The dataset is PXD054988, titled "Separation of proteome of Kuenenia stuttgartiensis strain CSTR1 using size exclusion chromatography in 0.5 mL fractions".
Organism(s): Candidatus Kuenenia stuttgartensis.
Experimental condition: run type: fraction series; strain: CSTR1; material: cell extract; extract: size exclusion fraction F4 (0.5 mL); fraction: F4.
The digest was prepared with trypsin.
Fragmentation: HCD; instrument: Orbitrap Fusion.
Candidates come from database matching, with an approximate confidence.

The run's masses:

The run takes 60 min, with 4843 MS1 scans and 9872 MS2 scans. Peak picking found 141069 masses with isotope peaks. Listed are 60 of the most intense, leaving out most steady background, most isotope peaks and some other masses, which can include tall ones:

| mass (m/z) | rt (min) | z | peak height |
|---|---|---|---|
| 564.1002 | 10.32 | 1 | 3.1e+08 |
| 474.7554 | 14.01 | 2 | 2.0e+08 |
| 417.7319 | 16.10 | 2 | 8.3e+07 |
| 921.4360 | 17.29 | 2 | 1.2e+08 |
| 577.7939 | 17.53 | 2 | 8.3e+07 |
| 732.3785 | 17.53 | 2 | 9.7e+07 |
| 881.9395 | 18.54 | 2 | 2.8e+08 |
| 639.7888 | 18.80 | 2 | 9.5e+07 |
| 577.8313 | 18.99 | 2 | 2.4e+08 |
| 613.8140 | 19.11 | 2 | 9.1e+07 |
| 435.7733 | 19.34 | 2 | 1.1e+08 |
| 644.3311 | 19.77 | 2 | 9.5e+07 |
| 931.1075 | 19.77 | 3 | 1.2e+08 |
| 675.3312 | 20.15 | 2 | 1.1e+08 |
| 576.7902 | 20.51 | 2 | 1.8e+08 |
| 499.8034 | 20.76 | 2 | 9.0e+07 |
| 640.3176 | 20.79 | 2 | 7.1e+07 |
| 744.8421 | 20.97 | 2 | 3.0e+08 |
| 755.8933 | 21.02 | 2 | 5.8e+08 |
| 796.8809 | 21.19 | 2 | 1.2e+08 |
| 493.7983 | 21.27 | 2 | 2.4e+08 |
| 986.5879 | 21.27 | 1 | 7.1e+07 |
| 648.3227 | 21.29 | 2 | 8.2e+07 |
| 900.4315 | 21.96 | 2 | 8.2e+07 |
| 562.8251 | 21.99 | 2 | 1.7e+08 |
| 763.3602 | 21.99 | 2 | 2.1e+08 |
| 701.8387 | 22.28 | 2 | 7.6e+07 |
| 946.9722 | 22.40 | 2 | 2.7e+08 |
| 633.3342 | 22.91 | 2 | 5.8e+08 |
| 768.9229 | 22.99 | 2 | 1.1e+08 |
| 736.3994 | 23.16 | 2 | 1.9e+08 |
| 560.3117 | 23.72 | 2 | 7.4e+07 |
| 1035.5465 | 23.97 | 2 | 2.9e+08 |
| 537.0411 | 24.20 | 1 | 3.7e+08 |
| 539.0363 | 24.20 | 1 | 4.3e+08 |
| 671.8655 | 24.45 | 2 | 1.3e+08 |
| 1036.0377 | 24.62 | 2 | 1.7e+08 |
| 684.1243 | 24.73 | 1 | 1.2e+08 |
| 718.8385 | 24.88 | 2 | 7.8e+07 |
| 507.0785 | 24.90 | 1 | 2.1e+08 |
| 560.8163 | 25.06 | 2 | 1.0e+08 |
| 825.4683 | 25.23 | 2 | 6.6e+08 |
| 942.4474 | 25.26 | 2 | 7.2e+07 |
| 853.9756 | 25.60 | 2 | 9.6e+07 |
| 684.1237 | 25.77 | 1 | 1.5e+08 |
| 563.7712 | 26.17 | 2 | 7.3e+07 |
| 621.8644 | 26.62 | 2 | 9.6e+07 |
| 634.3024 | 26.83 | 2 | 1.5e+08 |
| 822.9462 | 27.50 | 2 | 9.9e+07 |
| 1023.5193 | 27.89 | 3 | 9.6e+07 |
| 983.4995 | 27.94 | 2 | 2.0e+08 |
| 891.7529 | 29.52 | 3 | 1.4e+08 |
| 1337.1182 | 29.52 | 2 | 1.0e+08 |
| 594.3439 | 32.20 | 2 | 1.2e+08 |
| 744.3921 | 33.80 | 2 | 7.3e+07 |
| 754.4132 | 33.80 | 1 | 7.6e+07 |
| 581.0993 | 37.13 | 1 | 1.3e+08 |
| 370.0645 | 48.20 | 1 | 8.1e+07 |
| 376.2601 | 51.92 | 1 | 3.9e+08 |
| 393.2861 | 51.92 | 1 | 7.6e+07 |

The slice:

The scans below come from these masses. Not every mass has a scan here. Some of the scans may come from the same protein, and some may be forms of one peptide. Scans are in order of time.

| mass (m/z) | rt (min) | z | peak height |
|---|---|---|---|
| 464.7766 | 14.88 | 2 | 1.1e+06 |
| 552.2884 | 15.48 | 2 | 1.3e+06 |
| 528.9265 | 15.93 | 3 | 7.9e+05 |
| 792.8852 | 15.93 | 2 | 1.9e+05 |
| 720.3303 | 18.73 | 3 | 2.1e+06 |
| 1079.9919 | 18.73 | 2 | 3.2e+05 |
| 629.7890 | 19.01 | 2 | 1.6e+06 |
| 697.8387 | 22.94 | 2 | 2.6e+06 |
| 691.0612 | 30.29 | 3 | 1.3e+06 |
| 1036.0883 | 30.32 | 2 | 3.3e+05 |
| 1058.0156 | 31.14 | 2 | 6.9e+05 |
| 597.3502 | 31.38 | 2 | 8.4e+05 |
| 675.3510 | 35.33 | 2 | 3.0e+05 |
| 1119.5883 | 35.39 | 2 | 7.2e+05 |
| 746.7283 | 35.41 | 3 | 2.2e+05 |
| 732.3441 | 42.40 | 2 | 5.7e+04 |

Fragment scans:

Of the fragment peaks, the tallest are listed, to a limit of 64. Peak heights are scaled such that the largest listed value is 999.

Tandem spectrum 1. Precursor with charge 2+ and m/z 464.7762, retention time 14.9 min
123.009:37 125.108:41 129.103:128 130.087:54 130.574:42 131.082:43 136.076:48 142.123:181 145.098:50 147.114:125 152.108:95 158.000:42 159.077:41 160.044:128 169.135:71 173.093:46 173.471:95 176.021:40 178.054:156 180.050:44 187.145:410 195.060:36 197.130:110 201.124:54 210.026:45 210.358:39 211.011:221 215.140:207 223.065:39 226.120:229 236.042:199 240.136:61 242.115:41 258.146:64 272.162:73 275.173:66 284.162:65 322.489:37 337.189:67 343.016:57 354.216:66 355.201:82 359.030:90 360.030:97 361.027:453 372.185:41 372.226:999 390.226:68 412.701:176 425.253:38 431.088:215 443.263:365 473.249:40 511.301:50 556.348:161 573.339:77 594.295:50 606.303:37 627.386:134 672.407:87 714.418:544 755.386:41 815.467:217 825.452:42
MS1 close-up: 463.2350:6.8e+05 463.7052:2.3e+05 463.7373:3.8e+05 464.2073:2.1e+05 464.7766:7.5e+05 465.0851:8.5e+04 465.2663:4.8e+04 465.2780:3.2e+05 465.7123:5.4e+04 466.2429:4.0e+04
Candidate: LTSAIAPQK
Estimated probability: 99%
Lower-ranked matches: none in contention
From: Membrane-associated zinc metalloprotease (KsCSTR_09190, Q1PZ35, Kuenenia stuttgartiensis)
Matched peaks: y3 at 372.226, y7 at 714.418, a2 at 187.145, y4 at 443.263, PQ internal at 226.120, y8 at 815.467, b2 at 215.140, y5 at 556.348, y6 at 627.386, y1-H2O at 129.103, y1 at 147.114, b2-H2O at 197.130, b4-H2O at 355.201, SAI internal at 272.162, y3-H2O at 354.216, y2 at 275.173, b3-H2O at 284.162, y2-NH3 at 258.146, y1-NH3 at 130.087, SA-CO internal at 131.082, SA internal at 159.077, y4-H2O at 425.253

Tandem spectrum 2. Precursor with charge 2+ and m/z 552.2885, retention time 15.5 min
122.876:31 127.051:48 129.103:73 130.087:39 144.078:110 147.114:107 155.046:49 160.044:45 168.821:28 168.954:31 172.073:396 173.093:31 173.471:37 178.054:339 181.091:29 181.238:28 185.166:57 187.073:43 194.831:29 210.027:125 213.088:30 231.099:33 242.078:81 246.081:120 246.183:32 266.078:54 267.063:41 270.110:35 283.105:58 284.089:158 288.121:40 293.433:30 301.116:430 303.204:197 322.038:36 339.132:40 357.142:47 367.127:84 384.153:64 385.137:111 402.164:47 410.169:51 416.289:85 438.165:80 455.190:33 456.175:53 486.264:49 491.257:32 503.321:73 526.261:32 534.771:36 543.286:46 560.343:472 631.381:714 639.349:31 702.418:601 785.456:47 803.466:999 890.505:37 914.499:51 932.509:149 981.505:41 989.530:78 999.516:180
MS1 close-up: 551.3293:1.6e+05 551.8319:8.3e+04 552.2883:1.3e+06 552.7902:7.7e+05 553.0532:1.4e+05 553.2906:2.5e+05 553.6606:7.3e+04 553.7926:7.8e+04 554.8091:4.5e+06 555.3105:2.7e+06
Candidate: NGETAAGSIGVK
Estimated probability: 99%
Lower-ranked matches: none in contention
From: Membrane-associated zinc metalloprotease (KsCSTR_09190, Q1PZ35, Kuenenia stuttgartiensis)
Matched peaks: y9 at 803.466, y7 at 631.381, y8 at 702.418, y6 at 560.343, b3 at 301.116, b2 at 172.073, y3 at 303.204, b3-NH3 at 284.089, y10 at 932.509, b4-NH3 at 385.137, a2 at 144.078, y1 at 147.114, y4 at 416.289, y11 at 989.530, y1-H2O at 129.103, y5 at 503.321, b4-H2O at 384.153, b3-H2O at 283.105, b5-NH3 at 456.175, y10-H2O at 914.499, b2-NH3 at 155.046, y11-H2O(2+) at 486.264, y9-H2O at 785.456, b4 at 402.164, p-H2O(2+) at 543.286, GE internal at 187.073, GET internal at 288.121, y1-NH3 at 130.087, GET-H2O internal at 270.110, ET internal at 231.099, b5-H2O at 455.190, y2 at 246.183, TA internal at 173.093, ET-H2O internal at 213.088

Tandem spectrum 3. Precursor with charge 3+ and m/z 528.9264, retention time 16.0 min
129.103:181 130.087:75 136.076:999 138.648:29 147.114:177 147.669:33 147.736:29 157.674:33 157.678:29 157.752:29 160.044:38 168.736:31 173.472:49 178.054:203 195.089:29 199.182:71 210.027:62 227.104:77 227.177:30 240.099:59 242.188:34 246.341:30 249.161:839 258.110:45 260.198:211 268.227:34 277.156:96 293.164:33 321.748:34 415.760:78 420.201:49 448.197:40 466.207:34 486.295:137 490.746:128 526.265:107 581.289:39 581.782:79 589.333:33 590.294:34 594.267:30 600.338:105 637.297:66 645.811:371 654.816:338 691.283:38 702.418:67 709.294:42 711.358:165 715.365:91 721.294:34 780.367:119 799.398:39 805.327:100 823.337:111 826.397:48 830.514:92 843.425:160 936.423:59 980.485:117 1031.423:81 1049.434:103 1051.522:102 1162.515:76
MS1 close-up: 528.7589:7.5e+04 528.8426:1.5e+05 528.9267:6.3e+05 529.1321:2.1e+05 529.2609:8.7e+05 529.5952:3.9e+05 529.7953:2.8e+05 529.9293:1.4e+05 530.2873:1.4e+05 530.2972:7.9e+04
Candidate: YIEQAHQDNPEIK
Estimated probability: 99%
Lower-ranked matches: none in contention
From: Putative Xaa-Pro aminopeptidase (X-Pro aminopeptidase aminopeptidase P II) (pepP, Q1Q0S3, Kuenenia stuttgartiensis)
Matched peaks: immonium Y at 136.076, a2 at 249.161, y11-H2O(2+) at 645.811, y11(2+) at 654.816, y2 at 260.198, y1-H2O at 129.103, y1 at 147.114, y12(2+) at 711.358, y7 at 843.425, y4 at 486.295, y8(2+) at 490.746, y8 at 980.485, y9(2+) at 526.265, y5 at 600.338, y9 at 1051.522, b2 at 277.156, y6 at 715.365, y10-NH3(2+) at 581.782, PE internal at 227.104, y1-NH3 at 130.087, EQ-H2O internal at 240.099, y7-NH3 at 826.397, EQ internal at 258.110, y10-H2O(2+) at 581.289, y10(2+) at 590.294, EQAH internal at 466.207, y2-H2O at 242.188

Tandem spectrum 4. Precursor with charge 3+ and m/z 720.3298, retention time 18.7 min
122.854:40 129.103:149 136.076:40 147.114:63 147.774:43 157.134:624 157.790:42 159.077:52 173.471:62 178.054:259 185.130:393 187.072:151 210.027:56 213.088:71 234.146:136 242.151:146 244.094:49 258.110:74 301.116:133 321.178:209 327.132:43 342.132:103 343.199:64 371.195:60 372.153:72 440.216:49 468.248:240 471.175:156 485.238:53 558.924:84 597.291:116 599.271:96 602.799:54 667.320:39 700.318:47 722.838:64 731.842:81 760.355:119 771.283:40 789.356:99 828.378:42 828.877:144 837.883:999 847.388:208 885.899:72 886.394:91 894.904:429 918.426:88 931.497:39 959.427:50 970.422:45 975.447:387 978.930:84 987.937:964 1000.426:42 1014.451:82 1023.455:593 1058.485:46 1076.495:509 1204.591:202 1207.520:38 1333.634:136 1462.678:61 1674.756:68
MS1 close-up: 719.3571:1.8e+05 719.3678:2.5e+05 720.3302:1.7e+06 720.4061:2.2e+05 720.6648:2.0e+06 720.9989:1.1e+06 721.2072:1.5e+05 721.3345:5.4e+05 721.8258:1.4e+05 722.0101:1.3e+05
Candidate: LAGENPDEEKTGASYEFSSK
Estimated probability: 99%
Lower-ranked matches: none in contention
From: Membrane-associated zinc metalloprotease (KsCSTR_09190, Q1PZ35, Kuenenia stuttgartiensis)
Matched peaks: y15(2+) at 837.883, y18(2+) at 987.937, a2 at 157.134, y19(2+) at 1023.455, y10 at 1076.495, y16(2+) at 894.904, b2 at 185.130, y9 at 975.447, y4 at 468.248, y3 at 321.178, y7 at 847.388, y11 at 1204.591, PDEE internal at 471.175, GE internal at 187.072, y1-H2O at 129.103, b3 at 242.151, y15-H2O(2+) at 828.877, y12 at 1333.634, y2 at 234.146, GEN internal at 301.116, y6 at 760.355, y5 at 597.291, PDE internal at 342.132, y14(2+) at 789.356, PDEEK internal at 599.271, y16-NH3(2+) at 886.394, y8 at 918.426, y18-H2O(2+) at 978.930, y19-H2O(2+) at 1014.451, y13(2+) at 731.842, AGE internal at 258.110, AGEN internal at 372.153, y16-H2O(2+) at 885.899, PD internal at 213.088, y15 at 1674.756, y13-H2O(2+) at 722.838, a4 at 343.199, y1 at 147.114, y13 at 1462.678, b4 at 371.195, y11(2+) at 602.799, b5 at 485.238, TG internal at 159.077, y17(2+) at 959.427, EN internal at 244.094, b14(2+) at 700.318, y10-H2O at 1058.485, NPD internal at 327.132, immonium Y at 136.076, y12(2+) at 667.320

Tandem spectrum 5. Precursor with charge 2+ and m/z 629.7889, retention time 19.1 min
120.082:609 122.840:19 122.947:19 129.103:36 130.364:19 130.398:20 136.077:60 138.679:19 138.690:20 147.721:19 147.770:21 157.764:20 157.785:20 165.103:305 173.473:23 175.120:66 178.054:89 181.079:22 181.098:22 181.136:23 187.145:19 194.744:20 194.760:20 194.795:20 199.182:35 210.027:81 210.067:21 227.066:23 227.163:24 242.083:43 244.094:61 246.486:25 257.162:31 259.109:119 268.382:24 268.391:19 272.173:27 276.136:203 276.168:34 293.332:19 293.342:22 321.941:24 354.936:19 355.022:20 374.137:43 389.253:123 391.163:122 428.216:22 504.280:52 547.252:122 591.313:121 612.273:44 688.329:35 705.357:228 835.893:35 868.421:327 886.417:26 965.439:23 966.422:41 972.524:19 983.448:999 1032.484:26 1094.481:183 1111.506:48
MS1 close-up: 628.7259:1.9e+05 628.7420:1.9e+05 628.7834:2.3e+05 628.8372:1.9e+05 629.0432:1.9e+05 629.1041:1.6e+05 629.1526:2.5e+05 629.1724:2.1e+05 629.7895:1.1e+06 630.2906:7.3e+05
Candidate: FQDYNSDLTR
Estimated probability: 99%
Lower-ranked matches: none in contention
From: Putative Xaa-Pro aminopeptidase (X-Pro aminopeptidase aminopeptidase P II) (pepP, Q1Q0S3, Kuenenia stuttgartiensis)
Matched peaks: y8 at 983.448, immonium F at 120.082, y7 at 868.421, y6 at 705.357, b2 at 276.136, y9-NH3 at 1094.481, y3 at 389.253, y9-H2O(2+) at 547.252, b3 at 391.163, y5 at 591.313, b2-NH3 at 259.109, y1 at 175.120, QD internal at 244.094, immonium Y at 136.077, y4 at 504.280, y9 at 1111.506, b3-NH3 at 374.137, y8-NH3 at 966.422, y6-NH3 at 688.329, y2 at 276.168, y8-H2O at 965.439

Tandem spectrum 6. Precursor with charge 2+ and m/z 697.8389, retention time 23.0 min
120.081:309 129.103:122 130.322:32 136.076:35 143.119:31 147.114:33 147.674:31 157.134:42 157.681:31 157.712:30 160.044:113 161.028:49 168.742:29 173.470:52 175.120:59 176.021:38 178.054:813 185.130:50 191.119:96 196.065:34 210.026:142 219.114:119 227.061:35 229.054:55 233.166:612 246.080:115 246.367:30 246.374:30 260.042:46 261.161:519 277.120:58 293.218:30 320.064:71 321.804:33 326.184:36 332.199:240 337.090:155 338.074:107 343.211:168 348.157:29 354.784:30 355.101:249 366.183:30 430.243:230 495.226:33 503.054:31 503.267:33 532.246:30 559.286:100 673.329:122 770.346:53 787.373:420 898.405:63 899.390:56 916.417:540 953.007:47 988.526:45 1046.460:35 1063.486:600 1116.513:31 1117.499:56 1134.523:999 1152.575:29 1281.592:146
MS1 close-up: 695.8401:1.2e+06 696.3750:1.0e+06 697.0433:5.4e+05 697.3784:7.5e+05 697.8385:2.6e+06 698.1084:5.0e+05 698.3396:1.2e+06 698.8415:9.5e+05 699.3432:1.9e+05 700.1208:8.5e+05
Candidate: IFAFENNESPAR
Estimated probability: 99%
Lower-ranked matches: none in contention
From: Membrane-associated zinc metalloprotease (KsCSTR_09190, Q1PZ35, Kuenenia stuttgartiensis)
Matched peaks: y10 at 1134.523, a2 at 233.166, y9 at 1063.486, y8 at 916.417, b2 at 261.161, y7 at 787.373, immonium F at 120.081, b3 at 332.199, y4 at 430.243, y3 at 343.211, y11 at 1281.592, y6 at 673.329, FA internal at 219.114, y5 at 559.286, FA-CO internal at 191.119, y8-H2O at 898.405, y1 at 175.120, FE internal at 277.120, y10-NH3 at 1117.499, y8-NH3 at 899.390, y7-NH3 at 770.346, y3-NH3 at 326.184, y9-NH3 at 1046.460, FAFE internal at 495.226, y10-H2O at 1116.513, FAF internal at 366.183, y9(2+) at 532.246, AFE internal at 348.157

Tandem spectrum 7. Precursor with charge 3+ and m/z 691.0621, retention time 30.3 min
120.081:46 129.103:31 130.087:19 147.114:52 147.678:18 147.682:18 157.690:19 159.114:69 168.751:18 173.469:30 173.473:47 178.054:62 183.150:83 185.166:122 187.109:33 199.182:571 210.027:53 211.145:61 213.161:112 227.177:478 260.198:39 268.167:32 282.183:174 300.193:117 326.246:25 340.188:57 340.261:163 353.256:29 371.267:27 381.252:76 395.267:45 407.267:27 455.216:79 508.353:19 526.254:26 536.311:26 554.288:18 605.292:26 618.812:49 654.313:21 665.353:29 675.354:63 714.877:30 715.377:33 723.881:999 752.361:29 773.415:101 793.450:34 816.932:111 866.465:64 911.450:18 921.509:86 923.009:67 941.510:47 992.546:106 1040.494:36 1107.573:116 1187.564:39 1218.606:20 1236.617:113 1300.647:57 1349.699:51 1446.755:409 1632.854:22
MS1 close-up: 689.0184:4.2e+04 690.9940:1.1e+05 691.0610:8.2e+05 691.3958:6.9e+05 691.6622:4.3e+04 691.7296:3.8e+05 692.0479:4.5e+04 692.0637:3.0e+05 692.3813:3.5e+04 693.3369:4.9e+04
Candidate: IILVSVPLEDAGAKEEFLK
Estimated probability: 99%
Lower-ranked matches: none in contention
From: Membrane-associated zinc metalloprotease (KsCSTR_09190, Q1PZ35, Kuenenia stuttgartiensis)
Matched peaks: y13(2+) at 723.881, a2 at 199.182, b2 at 227.177, y13 at 1446.755, LVS-H2O internal at 282.183, b3 at 340.261, LV-CO internal at 185.166, LVS internal at 300.193, y10 at 1107.573, y11 at 1236.617, LV internal at 213.161, y15(2+) at 816.932, y9 at 992.546, y14(2+) at 773.415, y8 at 921.509, PL-CO internal at 183.150, PLED internal at 455.216, VS-CO internal at 159.114, y17(2+) at 923.009, y16(2+) at 866.465, y12(2+) at 675.354, PL internal at 211.145, PLE internal at 340.188, y1 at 147.114, y12 at 1349.699, y11(2+) at 618.812, immonium F at 120.081, y2 at 260.198, y6 at 793.450, y13-H2O(2+)+i at 715.377, VS internal at 187.109, y1-H2O at 129.103, y13-H2O(2+) at 714.877, y5 at 665.353, y3 at 407.267, y4 at 536.311, PLEDA internal at 526.254, ILV internal at 326.246, y15 at 1632.854, y11-H2O at 1218.606, b5-H2O at 508.353, y1-NH3 at 130.087, y10(2+) at 554.288

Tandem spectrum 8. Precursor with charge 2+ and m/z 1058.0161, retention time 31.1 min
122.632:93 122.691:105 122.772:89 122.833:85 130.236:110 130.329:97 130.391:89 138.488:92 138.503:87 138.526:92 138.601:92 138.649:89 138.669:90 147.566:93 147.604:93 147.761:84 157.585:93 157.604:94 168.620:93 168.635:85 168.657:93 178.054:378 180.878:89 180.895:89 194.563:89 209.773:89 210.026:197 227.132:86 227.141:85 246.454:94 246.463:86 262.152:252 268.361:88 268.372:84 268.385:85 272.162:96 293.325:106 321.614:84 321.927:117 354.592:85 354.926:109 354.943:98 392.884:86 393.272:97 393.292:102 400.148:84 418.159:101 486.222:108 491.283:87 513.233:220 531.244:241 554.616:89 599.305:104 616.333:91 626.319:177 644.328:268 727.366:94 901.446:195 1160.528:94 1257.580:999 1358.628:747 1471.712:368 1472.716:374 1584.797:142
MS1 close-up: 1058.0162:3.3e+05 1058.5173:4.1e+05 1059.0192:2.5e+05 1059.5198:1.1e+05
Candidate: GSDSALLITPGSDYLFTDSR
Estimated probability: 90%
Lower-ranked matches: none in contention
From: Putative Xaa-Pro aminopeptidase (X-Pro aminopeptidase aminopeptidase P II) (pepP, Q1Q0S3, Kuenenia stuttgartiensis)
Matched peaks: y11 at 1257.580, y12 at 1358.628, y13+i at 1472.716, y13 at 1471.712, b7 at 644.328, y2 at 262.152, b6 at 531.244, b6-H2O at 513.233, y7 at 901.446, b7-H2O at 626.319, y14 at 1584.797, b5 at 418.159, SAL internal at 272.162, y10 at 1160.528, a7 at 616.333, b5-H2O at 400.148

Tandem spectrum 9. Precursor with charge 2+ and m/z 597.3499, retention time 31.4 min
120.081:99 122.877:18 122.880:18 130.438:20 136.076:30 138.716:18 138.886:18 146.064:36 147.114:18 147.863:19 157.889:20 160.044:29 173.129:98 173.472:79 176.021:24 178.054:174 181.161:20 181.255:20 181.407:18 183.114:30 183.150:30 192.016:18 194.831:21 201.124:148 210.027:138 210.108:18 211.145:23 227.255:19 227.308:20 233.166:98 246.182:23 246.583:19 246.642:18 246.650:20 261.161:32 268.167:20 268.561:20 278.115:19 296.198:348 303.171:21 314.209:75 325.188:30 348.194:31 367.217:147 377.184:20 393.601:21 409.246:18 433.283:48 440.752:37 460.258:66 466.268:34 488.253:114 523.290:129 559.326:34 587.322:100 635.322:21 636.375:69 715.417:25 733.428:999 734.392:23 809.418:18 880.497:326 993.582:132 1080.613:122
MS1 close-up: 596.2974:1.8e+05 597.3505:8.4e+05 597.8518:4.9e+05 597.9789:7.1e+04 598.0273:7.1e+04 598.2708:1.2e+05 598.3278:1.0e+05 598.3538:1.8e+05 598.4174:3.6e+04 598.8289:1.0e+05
Candidate: LSLFPLGGYVK
Estimated probability: 99%
Lower-ranked matches: none in contention
From: Membrane-associated zinc metalloprotease (KsCSTR_09190, Q1PZ35, Kuenenia stuttgartiensis)
Matched peaks: y7 at 733.428, b3-H2O at 296.198, y8 at 880.497, b2 at 201.124, y7(2+) at 367.217, y9 at 993.582, y5 at 523.290, y10 at 1080.613, PLGGY internal at 488.253, PLGGYV internal at 587.322, immonium F at 120.081, a2 at 173.129, LF-CO internal at 233.166, b3 at 314.209, y6 at 636.375, y8(2+) at 440.752, y4 at 466.268, LF internal at 261.161, SLF internal at 348.194, immonium Y at 136.076, b2-H2O at 183.114, PLGG internal at 325.188, PL-CO internal at 183.150, PL internal at 211.145, y2 at 246.182, PLG internal at 268.167, GGYV internal at 377.184, GGY internal at 278.115, y1 at 147.114, y3 at 409.246

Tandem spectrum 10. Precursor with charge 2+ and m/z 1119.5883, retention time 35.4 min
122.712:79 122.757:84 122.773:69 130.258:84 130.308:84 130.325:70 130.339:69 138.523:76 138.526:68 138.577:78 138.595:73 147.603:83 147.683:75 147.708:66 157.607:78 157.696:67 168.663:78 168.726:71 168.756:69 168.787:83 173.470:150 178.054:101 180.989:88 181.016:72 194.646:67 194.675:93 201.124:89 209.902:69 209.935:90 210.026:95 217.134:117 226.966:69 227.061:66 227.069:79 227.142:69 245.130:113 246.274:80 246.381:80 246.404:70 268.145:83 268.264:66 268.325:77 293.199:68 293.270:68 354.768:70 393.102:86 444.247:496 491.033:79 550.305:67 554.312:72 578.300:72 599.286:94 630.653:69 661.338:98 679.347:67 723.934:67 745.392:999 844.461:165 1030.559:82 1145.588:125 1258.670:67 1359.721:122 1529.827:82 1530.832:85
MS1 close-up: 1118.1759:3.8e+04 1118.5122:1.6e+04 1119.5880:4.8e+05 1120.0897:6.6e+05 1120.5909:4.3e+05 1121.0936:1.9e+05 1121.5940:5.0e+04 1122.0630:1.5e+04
Candidate: SITPFYGLTIDSVVPGFPAEK
Estimated probability: 90%
Lower-ranked matches: none in contention
From: Membrane-associated zinc metalloprotease (KsCSTR_09190, Q1PZ35, Kuenenia stuttgartiensis)
Matched peaks: y7 at 745.392, y4 at 444.247, y8 at 844.461, y11 at 1145.588, y13 at 1359.721, PGFPAE internal at 599.286, b2 at 201.124, y15+i at 1530.832, y15 at 1529.827, y10 at 1030.559, PFYGL internal at 578.300, PFYGLT internal at 679.347, y12 at 1258.670

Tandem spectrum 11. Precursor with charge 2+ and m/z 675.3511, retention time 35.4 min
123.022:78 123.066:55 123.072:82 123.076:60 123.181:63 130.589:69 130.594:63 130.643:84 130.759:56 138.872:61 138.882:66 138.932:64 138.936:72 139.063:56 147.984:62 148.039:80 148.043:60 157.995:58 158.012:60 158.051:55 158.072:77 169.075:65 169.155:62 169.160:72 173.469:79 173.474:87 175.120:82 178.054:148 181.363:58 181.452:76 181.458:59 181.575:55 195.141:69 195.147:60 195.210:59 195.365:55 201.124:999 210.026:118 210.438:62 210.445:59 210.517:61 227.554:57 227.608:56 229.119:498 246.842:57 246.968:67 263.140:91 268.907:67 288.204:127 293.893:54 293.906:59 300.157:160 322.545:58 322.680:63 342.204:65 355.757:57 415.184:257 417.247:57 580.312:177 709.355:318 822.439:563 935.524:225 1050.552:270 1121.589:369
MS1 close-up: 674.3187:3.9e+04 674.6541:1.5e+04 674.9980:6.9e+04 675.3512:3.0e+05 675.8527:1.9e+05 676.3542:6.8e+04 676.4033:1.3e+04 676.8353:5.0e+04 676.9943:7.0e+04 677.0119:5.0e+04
Candidate: DIADILEYELR
Estimated probability: 99%
Lower-ranked matches: none in contention
From: Putative Xaa-Pro aminopeptidase (X-Pro aminopeptidase aminopeptidase P II) (pepP, Q1Q0S3, Kuenenia stuttgartiensis)
Matched peaks: a2 at 201.124, y6 at 822.439, b2 at 229.119, y9 at 1121.589, y5 at 709.355, y8 at 1050.552, b4 at 415.184, y7 at 935.524, y4 at 580.312, b3 at 300.157, y2 at 288.204, y1 at 175.120, DIL internal at 342.204, y3 at 417.247

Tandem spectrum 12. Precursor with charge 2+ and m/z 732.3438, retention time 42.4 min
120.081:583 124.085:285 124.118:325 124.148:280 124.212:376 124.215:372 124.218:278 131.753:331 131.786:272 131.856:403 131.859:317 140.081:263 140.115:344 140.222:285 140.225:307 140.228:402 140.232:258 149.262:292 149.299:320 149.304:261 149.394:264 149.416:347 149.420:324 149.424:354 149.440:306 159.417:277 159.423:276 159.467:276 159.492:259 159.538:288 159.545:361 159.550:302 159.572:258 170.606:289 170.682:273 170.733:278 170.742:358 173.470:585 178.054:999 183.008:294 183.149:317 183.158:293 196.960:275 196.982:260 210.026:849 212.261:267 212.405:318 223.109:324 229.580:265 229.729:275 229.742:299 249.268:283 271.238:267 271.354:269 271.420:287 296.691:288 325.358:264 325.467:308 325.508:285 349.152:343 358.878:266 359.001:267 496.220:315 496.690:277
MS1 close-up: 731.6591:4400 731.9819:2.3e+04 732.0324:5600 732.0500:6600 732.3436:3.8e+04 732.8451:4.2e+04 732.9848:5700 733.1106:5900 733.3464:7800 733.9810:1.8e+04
Candidate: none found

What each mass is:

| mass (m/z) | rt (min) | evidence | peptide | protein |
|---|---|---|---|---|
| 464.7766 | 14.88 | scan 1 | LTSAIAPQK | Membrane-associated zinc metalloprotease (Q1PZ35) |
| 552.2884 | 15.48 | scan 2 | NGETAAGSIGVK | Membrane-associated zinc metalloprotease (Q1PZ35) |
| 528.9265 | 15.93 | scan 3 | YIEQAHQDNPEIK | pepP |
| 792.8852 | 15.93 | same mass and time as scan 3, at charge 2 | YIEQAHQDNPEIK | pepP |
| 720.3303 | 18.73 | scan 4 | LAGENPDEEKTGASYEFSSK | Membrane-associated zinc metalloprotease (Q1PZ35) |
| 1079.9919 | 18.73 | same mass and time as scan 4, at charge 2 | LAGENPDEEKTGASYEFSSK | Membrane-associated zinc metalloprotease (Q1PZ35) |
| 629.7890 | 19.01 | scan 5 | FQDYNSDLTR | pepP |
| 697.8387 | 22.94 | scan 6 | IFAFENNESPAR | Membrane-associated zinc metalloprotease (Q1PZ35) |
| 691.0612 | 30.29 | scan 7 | IILVSVPLEDAGAKEEFLK | Membrane-associated zinc metalloprotease (Q1PZ35) |
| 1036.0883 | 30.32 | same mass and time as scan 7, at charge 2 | IILVSVPLEDAGAKEEFLK | Membrane-associated zinc metalloprotease (Q1PZ35) |
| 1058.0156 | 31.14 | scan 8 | GSDSALLITPGSDYLFTDSR | pepP |
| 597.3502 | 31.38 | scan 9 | LSLFPLGGYVK | Membrane-associated zinc metalloprotease (Q1PZ35) |
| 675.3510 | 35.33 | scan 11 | DIADILEYELR | pepP |
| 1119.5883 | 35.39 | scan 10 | SITPFYGLTIDSVVPGFPAEK | Membrane-associated zinc metalloprotease (Q1PZ35) |
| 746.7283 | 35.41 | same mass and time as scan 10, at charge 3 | SITPFYGLTIDSVVPGFPAEK | Membrane-associated zinc metalloprotease (Q1PZ35) |
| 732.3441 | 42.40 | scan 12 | no label | - |

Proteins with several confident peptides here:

- Scans 1, 2, 4, 6, 7, 9 and 10: 7 peptides of Membrane-associated zinc metalloprotease (KsCSTR_09190, Q1PZ35, Kuenenia stuttgartiensis). These scans cover residues 62-92, 219-230, 356-395 and 441-461 of its 603 residues.
- Scans 3, 5, 8 and 11: 4 peptides of Putative Xaa-Pro aminopeptidase (X-Pro aminopeptidase aminopeptidase P II) (pepP, Q1Q0S3, Kuenenia stuttgartiensis). These scans cover residues 34-66, 162-172 and 217-226 of its 355 residues.